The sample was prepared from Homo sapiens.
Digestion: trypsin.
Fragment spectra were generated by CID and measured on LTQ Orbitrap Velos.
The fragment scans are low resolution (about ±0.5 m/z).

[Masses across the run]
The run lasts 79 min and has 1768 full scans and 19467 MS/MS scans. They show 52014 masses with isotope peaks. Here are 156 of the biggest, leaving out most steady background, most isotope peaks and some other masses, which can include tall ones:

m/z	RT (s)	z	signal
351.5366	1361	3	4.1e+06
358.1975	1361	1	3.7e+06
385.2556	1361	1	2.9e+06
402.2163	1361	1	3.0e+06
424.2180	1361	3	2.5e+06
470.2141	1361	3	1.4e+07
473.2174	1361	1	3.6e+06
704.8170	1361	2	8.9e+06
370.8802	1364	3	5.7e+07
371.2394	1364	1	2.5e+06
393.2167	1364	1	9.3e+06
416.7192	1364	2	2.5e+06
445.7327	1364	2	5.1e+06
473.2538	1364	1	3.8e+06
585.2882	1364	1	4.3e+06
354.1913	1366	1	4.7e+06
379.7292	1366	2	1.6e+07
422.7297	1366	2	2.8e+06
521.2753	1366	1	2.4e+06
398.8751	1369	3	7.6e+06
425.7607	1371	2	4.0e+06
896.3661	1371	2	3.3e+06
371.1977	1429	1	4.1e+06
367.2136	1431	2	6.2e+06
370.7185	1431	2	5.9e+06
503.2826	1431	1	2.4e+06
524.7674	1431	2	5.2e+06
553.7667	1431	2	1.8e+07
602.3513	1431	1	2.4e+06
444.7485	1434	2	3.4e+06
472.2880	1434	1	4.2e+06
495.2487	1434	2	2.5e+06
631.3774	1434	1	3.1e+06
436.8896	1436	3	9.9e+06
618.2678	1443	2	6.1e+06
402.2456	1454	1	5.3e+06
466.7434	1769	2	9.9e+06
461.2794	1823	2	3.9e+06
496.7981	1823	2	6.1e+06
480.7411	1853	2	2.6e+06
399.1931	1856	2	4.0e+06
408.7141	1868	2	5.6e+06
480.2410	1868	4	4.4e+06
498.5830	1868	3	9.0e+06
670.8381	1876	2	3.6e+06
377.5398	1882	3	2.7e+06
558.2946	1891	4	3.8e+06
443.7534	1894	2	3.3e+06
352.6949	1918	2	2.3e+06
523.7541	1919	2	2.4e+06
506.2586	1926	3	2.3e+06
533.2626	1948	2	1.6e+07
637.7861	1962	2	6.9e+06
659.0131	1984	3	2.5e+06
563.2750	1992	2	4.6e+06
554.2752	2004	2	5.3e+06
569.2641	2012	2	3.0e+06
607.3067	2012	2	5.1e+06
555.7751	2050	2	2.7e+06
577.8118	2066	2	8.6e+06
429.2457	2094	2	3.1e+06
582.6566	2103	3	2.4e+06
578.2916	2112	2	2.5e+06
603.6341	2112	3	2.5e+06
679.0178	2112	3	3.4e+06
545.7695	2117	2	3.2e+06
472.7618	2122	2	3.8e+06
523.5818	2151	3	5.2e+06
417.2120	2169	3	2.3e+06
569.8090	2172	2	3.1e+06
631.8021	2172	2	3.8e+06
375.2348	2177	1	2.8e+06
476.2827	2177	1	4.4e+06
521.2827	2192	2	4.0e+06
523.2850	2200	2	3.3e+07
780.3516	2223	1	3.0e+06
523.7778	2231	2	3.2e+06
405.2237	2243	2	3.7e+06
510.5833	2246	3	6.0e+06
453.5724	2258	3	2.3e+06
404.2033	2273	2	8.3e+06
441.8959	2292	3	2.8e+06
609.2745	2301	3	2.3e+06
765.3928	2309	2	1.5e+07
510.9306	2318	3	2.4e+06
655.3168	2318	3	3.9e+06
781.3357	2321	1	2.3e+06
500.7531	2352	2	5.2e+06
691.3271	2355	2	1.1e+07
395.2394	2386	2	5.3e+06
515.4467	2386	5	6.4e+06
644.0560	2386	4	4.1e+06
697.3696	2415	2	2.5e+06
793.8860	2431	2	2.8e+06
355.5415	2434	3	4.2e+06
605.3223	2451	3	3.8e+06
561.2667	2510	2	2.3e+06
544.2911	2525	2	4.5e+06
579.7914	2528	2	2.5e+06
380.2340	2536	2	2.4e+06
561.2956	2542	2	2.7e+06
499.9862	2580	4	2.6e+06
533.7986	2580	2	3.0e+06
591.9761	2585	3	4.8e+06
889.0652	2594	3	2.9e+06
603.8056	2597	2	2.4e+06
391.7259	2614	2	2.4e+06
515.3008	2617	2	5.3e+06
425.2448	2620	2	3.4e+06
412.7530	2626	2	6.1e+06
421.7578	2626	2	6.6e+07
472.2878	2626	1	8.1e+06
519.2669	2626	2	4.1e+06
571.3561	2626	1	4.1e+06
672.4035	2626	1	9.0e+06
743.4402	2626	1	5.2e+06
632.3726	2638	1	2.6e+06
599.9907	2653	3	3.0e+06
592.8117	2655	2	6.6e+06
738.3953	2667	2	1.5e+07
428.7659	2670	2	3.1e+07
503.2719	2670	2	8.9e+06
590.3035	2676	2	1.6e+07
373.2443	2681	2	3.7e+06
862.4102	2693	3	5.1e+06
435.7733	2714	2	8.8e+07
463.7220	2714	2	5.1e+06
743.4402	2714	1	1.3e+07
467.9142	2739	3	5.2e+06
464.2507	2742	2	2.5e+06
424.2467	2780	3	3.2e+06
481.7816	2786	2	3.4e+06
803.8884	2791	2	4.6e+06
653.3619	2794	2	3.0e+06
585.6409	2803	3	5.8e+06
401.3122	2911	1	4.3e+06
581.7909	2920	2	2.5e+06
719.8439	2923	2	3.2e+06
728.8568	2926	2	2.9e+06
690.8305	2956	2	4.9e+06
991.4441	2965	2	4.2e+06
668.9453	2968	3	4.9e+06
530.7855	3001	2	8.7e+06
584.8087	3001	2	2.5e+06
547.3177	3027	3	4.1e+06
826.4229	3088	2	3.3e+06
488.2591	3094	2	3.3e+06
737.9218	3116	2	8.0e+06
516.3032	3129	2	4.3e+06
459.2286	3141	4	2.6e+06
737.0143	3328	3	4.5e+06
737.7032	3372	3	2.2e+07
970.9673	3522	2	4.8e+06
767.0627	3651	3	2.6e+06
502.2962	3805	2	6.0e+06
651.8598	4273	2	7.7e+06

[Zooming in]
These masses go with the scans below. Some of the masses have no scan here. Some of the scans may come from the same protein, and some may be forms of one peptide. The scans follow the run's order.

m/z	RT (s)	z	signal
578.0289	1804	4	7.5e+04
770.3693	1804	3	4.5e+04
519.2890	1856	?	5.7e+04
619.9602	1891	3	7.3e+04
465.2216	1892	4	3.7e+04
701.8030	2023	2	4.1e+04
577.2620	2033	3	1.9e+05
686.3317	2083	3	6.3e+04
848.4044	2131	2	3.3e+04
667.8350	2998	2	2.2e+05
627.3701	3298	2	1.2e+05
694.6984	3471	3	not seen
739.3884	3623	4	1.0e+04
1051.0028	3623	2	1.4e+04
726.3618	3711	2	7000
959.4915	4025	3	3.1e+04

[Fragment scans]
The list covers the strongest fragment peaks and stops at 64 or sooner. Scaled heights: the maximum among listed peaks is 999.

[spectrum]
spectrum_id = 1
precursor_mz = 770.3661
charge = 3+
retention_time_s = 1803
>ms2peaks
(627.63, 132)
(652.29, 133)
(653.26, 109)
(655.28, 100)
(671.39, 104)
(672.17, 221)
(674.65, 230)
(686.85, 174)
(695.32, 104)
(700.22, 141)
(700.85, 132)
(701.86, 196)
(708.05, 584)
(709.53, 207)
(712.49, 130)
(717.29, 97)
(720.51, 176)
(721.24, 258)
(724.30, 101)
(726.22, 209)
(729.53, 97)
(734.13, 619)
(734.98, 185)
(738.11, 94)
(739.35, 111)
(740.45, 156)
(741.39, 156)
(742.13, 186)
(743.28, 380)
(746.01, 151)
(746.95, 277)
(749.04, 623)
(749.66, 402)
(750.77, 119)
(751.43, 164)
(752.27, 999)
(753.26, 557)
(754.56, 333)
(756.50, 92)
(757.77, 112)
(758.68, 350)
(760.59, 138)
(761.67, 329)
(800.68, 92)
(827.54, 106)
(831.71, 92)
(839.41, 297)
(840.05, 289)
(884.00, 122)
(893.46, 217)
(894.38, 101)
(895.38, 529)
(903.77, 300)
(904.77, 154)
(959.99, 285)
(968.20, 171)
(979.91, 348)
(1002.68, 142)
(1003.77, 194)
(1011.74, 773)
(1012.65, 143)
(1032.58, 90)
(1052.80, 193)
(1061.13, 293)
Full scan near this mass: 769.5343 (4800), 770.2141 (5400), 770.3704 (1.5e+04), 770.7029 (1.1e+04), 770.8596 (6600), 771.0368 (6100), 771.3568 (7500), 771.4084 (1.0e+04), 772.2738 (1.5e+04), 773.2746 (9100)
Best hit: STVSEQADKENNLENEKM[+15.9949]VK (confidence 99%)
Source protein: Shugoshin 2 (SGO2, Q562F6)
Peaks accounted for:
mz,ion
893.46,y7
839.41,y14 2+
903.77,y15 2+
968.20,y16 2+
1011.74,y17 2+
1061.13,y18 2+
652.29,b12 2+
895.38,b16 2+
1032.58,b18 2+
894.38,y7 13C

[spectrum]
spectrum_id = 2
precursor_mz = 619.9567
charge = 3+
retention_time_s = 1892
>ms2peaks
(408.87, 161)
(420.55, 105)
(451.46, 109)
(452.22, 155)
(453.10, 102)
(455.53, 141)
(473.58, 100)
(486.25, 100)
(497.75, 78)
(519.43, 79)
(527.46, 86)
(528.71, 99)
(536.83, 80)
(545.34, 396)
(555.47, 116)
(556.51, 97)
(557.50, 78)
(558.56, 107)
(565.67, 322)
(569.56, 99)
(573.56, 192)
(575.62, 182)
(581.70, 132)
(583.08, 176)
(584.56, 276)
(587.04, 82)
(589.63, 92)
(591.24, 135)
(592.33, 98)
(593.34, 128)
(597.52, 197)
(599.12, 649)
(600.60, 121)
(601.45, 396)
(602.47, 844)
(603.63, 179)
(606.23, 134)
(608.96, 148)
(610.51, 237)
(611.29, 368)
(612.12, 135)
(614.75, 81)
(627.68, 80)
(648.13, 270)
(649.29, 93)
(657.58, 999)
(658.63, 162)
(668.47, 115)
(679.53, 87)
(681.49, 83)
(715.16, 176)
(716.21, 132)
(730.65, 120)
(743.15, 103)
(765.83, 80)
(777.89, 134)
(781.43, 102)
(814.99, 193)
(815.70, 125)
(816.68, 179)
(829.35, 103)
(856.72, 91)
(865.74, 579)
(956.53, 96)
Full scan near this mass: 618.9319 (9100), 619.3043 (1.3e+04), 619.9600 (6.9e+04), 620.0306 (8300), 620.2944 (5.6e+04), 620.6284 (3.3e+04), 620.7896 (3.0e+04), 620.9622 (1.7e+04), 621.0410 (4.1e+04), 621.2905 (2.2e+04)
Best hit: KTSIDPSPESHEVM[+15.9949]ER (confidence 99%)
Source protein: Shugoshin 2 (SGO2, Q562F6)
Peaks accounted for:
mz,ion
565.67,y9 2+
608.96,y10 2+
657.58,y11 2+
814.99,y14 2+
865.74,y15 2+
545.34,b5
777.89,b14 2+

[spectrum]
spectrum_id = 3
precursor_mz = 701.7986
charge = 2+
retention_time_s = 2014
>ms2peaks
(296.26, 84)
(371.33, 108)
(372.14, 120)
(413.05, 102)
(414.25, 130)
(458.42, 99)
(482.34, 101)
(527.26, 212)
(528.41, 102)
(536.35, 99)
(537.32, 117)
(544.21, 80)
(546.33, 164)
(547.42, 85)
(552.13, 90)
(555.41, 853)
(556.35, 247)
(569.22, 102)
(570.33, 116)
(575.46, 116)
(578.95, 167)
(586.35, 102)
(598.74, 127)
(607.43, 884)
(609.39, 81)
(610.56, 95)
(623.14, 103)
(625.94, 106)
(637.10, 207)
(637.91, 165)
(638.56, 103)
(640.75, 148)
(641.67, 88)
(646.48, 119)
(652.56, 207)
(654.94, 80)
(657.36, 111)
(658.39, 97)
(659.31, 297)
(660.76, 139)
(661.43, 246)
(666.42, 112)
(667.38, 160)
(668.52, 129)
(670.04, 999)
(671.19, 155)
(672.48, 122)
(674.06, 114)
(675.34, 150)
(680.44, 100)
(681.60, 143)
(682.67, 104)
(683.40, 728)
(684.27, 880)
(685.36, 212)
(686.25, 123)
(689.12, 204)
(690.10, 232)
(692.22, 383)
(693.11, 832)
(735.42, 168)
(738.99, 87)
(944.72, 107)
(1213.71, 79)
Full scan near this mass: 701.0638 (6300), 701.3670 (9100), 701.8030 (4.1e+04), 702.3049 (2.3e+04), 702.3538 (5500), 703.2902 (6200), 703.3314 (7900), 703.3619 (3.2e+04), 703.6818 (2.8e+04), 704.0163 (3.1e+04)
Best hit: [+42.0106]-M[+15.9949]GPDM[+15.9949]ELPSHSK (confidence 99%)
Source protein: Hypermethylated in cancer 2 protein (HIC2, Q96JB3)
Peaks accounted for:
mz,ion
371.33,y3
458.42,y4
555.41,y5
578.95,y10 2+
1213.71,y11
607.43,y11 2+
735.42,b6
537.32,y5-H2O
693.11,precursor-H2O 2+
556.35,y5 13C

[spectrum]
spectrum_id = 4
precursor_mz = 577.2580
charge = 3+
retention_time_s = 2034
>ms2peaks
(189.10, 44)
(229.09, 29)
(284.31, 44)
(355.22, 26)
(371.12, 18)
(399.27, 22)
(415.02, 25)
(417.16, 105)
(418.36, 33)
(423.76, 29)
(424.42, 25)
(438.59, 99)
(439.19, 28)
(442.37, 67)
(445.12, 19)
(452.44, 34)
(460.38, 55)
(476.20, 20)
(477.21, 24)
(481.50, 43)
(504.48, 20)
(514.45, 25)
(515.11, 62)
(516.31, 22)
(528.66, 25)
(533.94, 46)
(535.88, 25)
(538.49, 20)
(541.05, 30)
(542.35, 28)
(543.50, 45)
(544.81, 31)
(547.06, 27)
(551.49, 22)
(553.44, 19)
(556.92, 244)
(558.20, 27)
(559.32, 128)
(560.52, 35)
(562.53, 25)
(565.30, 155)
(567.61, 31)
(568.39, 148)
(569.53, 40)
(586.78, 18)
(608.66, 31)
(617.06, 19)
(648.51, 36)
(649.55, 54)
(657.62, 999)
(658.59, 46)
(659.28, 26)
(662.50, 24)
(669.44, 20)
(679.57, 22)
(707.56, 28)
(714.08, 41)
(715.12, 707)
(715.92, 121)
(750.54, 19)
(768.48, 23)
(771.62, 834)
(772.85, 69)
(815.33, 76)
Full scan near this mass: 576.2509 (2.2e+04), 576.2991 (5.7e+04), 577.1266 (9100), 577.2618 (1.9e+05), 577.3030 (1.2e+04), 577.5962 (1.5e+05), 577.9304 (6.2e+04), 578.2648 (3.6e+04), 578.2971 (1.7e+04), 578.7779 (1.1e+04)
Against scan 2, this peptide measures about 128.10 Da lighter. The peaks in common include that scan's y9 2+ and y11 2+. Shifted by that mass: scan 2's b5 to 417.16 (b4 here).
Best hit: TSIDPSPESHEVM[+15.9949]ER (confidence 99%)
Source protein: Shugoshin 2 (SGO2, Q562F6)
Peaks accounted for:
mz,ion
565.30,y9 2+
657.62,y11 2+
438.59,y11 3+
715.12,y12 2+
771.62,y13 2+
189.10,b2
417.16,b4
418.36,b4 13C

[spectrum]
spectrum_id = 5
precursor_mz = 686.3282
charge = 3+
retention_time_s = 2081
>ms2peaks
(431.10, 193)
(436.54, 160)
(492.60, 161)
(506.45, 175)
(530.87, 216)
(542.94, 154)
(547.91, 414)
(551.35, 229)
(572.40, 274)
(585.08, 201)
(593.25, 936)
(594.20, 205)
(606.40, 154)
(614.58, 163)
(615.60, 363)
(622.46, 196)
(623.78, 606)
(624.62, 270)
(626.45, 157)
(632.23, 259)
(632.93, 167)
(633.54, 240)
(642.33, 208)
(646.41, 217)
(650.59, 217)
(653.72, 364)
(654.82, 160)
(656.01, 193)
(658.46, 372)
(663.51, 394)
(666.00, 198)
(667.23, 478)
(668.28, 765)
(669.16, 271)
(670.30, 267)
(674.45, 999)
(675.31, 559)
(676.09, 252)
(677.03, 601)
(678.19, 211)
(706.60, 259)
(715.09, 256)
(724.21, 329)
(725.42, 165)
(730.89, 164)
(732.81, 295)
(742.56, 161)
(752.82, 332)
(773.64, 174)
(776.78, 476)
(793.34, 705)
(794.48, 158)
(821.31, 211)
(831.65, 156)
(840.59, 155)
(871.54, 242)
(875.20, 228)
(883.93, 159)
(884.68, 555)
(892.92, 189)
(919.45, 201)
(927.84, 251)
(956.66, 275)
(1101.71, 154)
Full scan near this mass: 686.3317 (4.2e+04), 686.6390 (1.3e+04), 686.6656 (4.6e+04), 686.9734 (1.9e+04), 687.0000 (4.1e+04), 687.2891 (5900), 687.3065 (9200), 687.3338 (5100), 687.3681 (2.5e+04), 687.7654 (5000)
Best hit: RITNEQEETYSLSQSSGK (confidence 99%)
Source protein: Shugoshin 2 (SGO2, Q562F6)
Peaks accounted for:
mz,ion
506.45,y5
593.25,y6
706.60,y7
793.34,y8
658.46,y12 2+
614.58,b5
742.56,b6
871.54,b7
436.54,b7 2+
1101.71,b9
551.35,b9 2+
632.93,b10 2+
776.78,b13 2+
840.59,b14 2+
883.93,b15 2+
594.20,y6 13C
794.48,y8 13C

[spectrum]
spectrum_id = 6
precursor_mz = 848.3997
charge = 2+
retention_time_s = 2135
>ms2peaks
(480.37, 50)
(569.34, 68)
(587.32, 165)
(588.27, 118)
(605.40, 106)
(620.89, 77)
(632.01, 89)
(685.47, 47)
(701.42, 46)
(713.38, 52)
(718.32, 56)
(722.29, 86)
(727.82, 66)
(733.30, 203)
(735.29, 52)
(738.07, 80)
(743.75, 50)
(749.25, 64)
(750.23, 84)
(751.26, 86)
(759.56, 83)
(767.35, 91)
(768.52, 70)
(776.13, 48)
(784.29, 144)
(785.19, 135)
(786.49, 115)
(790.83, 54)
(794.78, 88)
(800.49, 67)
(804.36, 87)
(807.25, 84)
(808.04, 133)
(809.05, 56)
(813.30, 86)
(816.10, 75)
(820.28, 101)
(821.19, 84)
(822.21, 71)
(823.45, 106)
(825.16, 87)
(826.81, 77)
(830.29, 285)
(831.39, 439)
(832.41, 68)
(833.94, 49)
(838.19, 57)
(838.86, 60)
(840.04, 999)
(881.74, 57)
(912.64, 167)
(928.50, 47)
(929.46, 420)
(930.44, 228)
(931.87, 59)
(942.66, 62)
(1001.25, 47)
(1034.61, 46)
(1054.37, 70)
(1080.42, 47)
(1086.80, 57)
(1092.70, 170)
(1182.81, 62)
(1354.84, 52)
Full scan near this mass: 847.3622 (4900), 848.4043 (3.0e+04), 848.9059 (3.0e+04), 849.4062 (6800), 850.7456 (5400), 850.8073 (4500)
Best hit: QITNM[+15.9949]YPVQQNESK (confidence 99%)
Source protein: Shugoshin 2 (SGO2, Q562F6)
Peaks accounted for:
mz,ion
605.40,y5
733.30,y6
929.46,y8
1092.70,y9
727.82,y12 2+
784.29,y13 2+
767.35,b6
749.25,b6-H2O
750.23,b6-NH3
587.32,b5-NH3 or y5-H2O
930.44,y8 13C

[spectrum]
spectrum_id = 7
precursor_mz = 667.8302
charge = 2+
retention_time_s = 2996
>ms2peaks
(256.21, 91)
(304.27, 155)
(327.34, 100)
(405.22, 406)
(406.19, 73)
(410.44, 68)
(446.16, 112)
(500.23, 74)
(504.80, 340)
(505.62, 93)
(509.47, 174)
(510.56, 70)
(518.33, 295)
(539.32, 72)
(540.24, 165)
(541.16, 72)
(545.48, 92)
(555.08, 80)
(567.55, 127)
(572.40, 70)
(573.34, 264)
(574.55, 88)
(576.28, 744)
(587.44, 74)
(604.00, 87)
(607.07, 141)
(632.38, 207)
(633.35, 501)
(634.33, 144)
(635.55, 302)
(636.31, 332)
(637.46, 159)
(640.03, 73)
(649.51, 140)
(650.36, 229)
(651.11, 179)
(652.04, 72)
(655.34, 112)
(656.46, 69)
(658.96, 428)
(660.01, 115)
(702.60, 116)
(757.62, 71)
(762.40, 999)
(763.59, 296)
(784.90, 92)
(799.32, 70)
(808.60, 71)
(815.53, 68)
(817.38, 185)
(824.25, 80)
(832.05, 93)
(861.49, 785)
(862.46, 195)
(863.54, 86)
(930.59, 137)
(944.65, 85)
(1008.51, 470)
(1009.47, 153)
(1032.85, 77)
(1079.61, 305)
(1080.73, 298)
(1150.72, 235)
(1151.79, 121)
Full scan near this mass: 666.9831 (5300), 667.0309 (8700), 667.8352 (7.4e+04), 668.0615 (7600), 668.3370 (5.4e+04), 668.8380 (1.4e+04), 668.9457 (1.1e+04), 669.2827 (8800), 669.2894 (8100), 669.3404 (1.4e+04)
Best hit: ALAAM[+15.9949]VEDLTER (confidence 99%)
Source protein: Zinc finger and SCAN domain-containing protein 25 (ZSCAN25, Q6NSZ9)
Peaks accounted for:
mz,ion
304.27,y2
405.22,y3
518.33,y4
633.35,y5
762.40,y6
861.49,y7
1008.51,y8
504.80,y8 2+
1079.61,y9
540.24,y9 2+
1150.72,y10
632.38,y11 2+
256.21,b3
327.34,b4
573.34,b6
817.38,b8
930.59,b9
500.23,y4-H2O
799.32,b8-H2O
658.96,precursor-H2O 2+
406.19,y3 13C
634.33,y5 13C
763.59,y6 13C
862.46,y7 13C
1009.47,y8 13C
1151.79,y10 13C

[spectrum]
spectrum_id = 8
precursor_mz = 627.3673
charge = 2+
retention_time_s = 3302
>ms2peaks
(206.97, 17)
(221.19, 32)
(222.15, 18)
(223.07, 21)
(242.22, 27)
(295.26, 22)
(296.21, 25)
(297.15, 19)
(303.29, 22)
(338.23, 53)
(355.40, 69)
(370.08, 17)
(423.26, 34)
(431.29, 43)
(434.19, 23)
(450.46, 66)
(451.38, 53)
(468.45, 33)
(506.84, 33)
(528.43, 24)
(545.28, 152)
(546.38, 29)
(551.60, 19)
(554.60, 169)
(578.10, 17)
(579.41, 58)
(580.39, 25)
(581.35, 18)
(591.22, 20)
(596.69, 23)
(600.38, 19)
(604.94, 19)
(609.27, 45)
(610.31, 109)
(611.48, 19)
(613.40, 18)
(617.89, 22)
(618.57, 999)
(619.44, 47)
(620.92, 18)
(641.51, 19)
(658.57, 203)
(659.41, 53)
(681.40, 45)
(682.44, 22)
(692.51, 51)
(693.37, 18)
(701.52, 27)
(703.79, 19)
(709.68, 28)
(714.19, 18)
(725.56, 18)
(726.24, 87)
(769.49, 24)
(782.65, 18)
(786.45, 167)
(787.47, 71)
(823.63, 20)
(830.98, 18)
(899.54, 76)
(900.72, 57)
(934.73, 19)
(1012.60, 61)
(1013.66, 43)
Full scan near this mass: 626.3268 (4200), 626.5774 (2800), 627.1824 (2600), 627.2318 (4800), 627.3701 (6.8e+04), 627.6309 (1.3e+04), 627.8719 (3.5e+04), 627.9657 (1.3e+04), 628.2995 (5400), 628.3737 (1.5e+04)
Best hit: QLLLQLNQQR (confidence 99%)
Source protein: Hypermethylated in cancer 2 protein (HIC2, Q96JB3)
Peaks accounted for:
mz,ion
303.29,y2
431.29,y3
545.28,y4
658.57,y5
786.45,y6
899.54,y7
1012.60,y8
506.84,y8 2+
242.22,b2
355.40,b3
468.45,b4
769.49,y6-NH3
338.23,b3-NH3
579.41,b5-NH3
692.51,b6-NH3
618.57,precursor-H2O 2+
546.38,y4 13C
580.39,b5-NH3 13C
659.41,y5 13C
693.37,b6-NH3 13C
787.47,y6 13C
1013.66,y8 13C

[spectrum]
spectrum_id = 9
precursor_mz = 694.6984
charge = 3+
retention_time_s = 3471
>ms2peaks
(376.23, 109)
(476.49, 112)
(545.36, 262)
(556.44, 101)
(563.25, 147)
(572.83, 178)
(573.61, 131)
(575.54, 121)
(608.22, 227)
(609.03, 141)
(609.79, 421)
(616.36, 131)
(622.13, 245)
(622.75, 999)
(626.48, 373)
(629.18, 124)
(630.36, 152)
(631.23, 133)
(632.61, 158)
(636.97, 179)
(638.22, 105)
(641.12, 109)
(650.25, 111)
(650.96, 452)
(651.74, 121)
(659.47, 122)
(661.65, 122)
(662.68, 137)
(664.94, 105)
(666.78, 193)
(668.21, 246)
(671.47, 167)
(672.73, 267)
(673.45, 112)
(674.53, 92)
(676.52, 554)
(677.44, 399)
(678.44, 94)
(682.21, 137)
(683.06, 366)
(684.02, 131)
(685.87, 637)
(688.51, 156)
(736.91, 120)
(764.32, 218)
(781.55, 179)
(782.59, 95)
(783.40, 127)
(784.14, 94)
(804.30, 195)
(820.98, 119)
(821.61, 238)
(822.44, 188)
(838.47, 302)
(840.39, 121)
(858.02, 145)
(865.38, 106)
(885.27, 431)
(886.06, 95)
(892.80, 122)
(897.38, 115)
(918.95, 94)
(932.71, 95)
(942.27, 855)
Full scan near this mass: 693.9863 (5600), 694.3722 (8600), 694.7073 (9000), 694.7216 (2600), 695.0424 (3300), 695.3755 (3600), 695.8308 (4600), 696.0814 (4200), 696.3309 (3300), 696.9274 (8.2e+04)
Best hit: AQLKDPQGPGPGLEAFVSAAK with an M+1 precursor (confidence 35%); AQLKDPQ[+0.9840]GPGPGLEAFVSAAK (confidence 20%); something unlisted (confidence 45%)
Source protein: Nucleolar pre-ribosomal-associated protein 1 (URB1, O60287), if the peptide is right
Peaks accounted for, assuming the first:
mz,ion
376.23,y4
622.75,y13 2+
650.96,y14 2+
820.98,y17 2+
885.27,y18 2+
556.44,b5
781.55,b7
838.47,b8
630.36,b13 2+
685.87,b14-H2O 2+
545.36,y11 2+ or b11 2+
932.71,b19 2+ or y19-H2O 2+
782.59,b7 13C

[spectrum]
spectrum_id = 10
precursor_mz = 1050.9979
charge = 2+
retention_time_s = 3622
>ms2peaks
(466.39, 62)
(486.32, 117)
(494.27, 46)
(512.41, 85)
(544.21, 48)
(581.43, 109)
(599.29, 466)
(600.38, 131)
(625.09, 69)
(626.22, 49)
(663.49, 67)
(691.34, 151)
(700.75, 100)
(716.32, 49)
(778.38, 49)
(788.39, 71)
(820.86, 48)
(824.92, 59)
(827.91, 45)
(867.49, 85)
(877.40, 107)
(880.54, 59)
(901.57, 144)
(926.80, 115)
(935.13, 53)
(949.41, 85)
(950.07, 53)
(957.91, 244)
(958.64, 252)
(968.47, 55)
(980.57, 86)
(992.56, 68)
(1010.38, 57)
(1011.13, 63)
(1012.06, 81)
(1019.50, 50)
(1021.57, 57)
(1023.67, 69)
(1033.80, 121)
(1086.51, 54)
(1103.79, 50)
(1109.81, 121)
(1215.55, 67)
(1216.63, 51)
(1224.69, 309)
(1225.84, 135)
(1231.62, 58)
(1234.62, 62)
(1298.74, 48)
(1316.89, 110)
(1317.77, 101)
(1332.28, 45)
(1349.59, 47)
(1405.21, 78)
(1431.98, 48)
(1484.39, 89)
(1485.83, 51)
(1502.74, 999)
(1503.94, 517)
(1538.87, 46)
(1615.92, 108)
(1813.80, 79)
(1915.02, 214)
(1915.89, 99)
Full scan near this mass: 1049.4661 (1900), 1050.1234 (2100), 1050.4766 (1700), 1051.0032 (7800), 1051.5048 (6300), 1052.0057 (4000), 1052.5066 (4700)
Best hit: DKEIIPGNLEDPSEFETPA (confidence 99%)
Source protein: Shugoshin 2 (SGO2, Q562F6)
Peaks accounted for:
mz,ion
877.40,y8
992.56,y9
1234.62,y11
1502.74,y14
1615.92,y15
486.32,b4
599.29,b5
867.49,b8
980.57,b9
1109.81,b10
1224.69,b11
1813.80,b16
1915.02,b17
1485.83,y14-NH3
581.43,b5-H2O
600.38,b5 13C
1225.84,b11 13C
1503.94,y14 13C
1915.89,b17 13C

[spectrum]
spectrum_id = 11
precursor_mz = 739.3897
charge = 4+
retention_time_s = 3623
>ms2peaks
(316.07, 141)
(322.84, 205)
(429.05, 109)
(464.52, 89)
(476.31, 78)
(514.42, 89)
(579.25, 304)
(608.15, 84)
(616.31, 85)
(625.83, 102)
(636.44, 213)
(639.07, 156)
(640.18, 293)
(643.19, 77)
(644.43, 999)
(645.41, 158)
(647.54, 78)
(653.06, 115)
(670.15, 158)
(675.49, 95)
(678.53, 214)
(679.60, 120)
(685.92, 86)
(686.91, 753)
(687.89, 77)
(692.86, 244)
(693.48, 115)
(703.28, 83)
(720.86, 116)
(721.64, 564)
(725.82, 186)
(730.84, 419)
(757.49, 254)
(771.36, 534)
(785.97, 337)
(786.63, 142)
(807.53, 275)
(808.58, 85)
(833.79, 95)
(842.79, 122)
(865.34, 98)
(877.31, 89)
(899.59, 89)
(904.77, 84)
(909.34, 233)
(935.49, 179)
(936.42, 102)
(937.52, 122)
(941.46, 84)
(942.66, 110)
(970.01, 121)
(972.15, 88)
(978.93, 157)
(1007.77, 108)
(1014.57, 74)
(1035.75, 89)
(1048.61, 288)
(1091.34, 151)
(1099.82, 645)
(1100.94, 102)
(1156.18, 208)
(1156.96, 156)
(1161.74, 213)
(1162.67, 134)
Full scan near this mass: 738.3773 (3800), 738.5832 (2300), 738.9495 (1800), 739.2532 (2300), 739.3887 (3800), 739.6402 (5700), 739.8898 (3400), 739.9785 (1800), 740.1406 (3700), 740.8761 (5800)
Best hit: TQEDKEPISENIEVSKELQIPALSTR (confidence 99%)
Source protein: Shugoshin 2 (SGO2, Q562F6)
Peaks accounted for:
mz,ion
476.31,y4
644.43,y6
322.84,y6 2+
721.64,y13 2+
785.97,y14 2+
842.79,y15 2+
899.59,y16 2+
643.19,y17 3+
1007.77,y18 2+
941.46,b8
579.25,b10 2+
636.44,b11 2+
692.86,b12 2+
978.93,b17 2+
1035.75,b18 2+
1099.82,b19 2+
1156.18,b20 2+
771.36,b20 3+
757.49,y7 or b13 2+
645.41,y6 13C

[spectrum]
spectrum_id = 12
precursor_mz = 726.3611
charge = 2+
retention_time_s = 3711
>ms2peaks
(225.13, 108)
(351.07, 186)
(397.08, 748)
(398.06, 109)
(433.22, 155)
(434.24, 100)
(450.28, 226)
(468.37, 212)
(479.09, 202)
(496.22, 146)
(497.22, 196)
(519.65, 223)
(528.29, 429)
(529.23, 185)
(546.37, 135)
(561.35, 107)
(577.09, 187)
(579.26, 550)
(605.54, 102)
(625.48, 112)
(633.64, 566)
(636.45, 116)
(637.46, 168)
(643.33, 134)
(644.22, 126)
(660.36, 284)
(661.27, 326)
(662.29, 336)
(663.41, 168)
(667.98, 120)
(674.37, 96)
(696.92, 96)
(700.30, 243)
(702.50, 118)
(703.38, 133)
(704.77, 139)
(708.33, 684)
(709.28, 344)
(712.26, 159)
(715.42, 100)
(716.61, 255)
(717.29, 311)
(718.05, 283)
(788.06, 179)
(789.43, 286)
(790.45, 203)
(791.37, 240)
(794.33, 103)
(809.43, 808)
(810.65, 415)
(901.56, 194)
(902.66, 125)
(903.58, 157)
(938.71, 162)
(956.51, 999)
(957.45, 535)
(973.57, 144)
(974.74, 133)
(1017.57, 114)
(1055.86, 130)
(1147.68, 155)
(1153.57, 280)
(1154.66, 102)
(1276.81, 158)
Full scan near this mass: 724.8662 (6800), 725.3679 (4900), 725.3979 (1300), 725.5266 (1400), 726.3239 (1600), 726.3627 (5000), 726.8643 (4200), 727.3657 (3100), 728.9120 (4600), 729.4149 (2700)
Best hit: [-17.0265]-QLGDVFTEEKFR (confidence 99%)
Source protein: Exonuclease 1 (EXO1, Q9UQ84)
Peaks accounted for:
mz,ion
450.28,y3
579.26,y4
708.33,y5
809.43,y6
956.51,y7
528.29,y8 2+
225.13,b2
397.08,b4
496.22,b5
643.33,b6
433.22,y3-NH3
791.37,y6-H2O
1153.57,y9-NH3
717.29,precursor-H2O 2+
398.06,b4 13C
709.28,y5 13C
957.45,y7 13C
1154.66,y9-NH3 13C

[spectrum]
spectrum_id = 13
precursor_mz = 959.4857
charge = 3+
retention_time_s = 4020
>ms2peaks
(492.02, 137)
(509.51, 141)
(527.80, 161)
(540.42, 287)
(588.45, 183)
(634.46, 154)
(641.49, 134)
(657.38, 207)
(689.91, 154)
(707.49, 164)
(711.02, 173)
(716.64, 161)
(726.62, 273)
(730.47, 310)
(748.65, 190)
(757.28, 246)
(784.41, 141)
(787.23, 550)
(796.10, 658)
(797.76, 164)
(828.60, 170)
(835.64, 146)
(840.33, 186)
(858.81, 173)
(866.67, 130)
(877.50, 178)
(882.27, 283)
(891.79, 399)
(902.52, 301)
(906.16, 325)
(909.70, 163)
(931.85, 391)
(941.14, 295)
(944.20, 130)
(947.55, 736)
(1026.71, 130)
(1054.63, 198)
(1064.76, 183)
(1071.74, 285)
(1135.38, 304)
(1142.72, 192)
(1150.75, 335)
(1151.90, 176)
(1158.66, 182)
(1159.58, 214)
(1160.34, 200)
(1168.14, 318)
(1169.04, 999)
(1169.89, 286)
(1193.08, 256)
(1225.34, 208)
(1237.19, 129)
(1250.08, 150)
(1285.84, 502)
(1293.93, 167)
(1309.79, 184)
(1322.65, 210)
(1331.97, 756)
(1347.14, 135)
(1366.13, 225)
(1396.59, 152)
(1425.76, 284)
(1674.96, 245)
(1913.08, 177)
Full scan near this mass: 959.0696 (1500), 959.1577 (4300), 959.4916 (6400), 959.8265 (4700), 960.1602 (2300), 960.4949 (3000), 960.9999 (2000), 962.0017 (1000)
Best hit: TLPDIPSSGSTTQPLSTQDNSEVLFLK with an M+1 precursor (confidence 75%); something unlisted (confidence 25%)
Source protein: Shugoshin 2 (SGO2, Q562F6), if the peptide is right
Peaks accounted for:
mz,ion
748.65,y6
835.64,y7
1064.76,y9
1293.93,y11
796.10,y14 2+
1169.04,y22 2+
1225.34,y23 2+
540.42,b5
1285.84,b13
787.23,y14-H2O 2+
634.46,b13-H2O 2+

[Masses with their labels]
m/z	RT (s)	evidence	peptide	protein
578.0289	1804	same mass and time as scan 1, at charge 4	STVSEQADKENNLENEKM[+15.9949]VK	SGO2
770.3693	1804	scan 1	STVSEQADKENNLENEKM[+15.9949]VK	SGO2
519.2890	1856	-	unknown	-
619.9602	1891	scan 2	KTSIDPSPESHEVM[+15.9949]ER	SGO2
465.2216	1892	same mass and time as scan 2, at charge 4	KTSIDPSPESHEVM[+15.9949]ER	SGO2
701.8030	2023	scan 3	[+42.0106]-M[+15.9949]GPDM[+15.9949]ELPSHSK	HIC2
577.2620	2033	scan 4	TSIDPSPESHEVM[+15.9949]ER	SGO2
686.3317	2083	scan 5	RITNEQEETYSLSQSSGK	SGO2
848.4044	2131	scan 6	QITNM[+15.9949]YPVQQNESK	SGO2
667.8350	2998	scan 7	ALAAM[+15.9949]VEDLTER	ZSCAN25
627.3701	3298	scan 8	QLLLQLNQQR	HIC2
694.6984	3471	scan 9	AQLKDPQGPGPGLEAFVSAAK with an M+1 precursor (only a guess)	URB1, if the peptide is right
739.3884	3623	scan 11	TQEDKEPISENIEVSKELQIPALSTR	SGO2
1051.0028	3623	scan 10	DKEIIPGNLEDPSEFETPA	SGO2
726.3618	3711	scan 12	[-17.0265]-QLGDVFTEEKFR	EXO1
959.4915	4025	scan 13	TLPDIPSSGSTTQPLSTQDNSEVLFLK with an M+1 precursor (uncertain)	SGO2, if the peptide is right

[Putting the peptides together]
- Scans 1, 2, 4, 5, 6, 10 and 11: 7 peptides of Shugoshin 2 (SGO2, Q562F6). These scans cover residues 495-512, 650-675, 694-707, 750-768, 1083-1098 and 1107-1126 of its 1265 residues. Scan 13 may belong here too.
- Scans 3 and 8: 2 peptides of Hypermethylated in cancer 2 protein (HIC2, Q96JB3). These scans cover residues 19-40 of its 615 residues.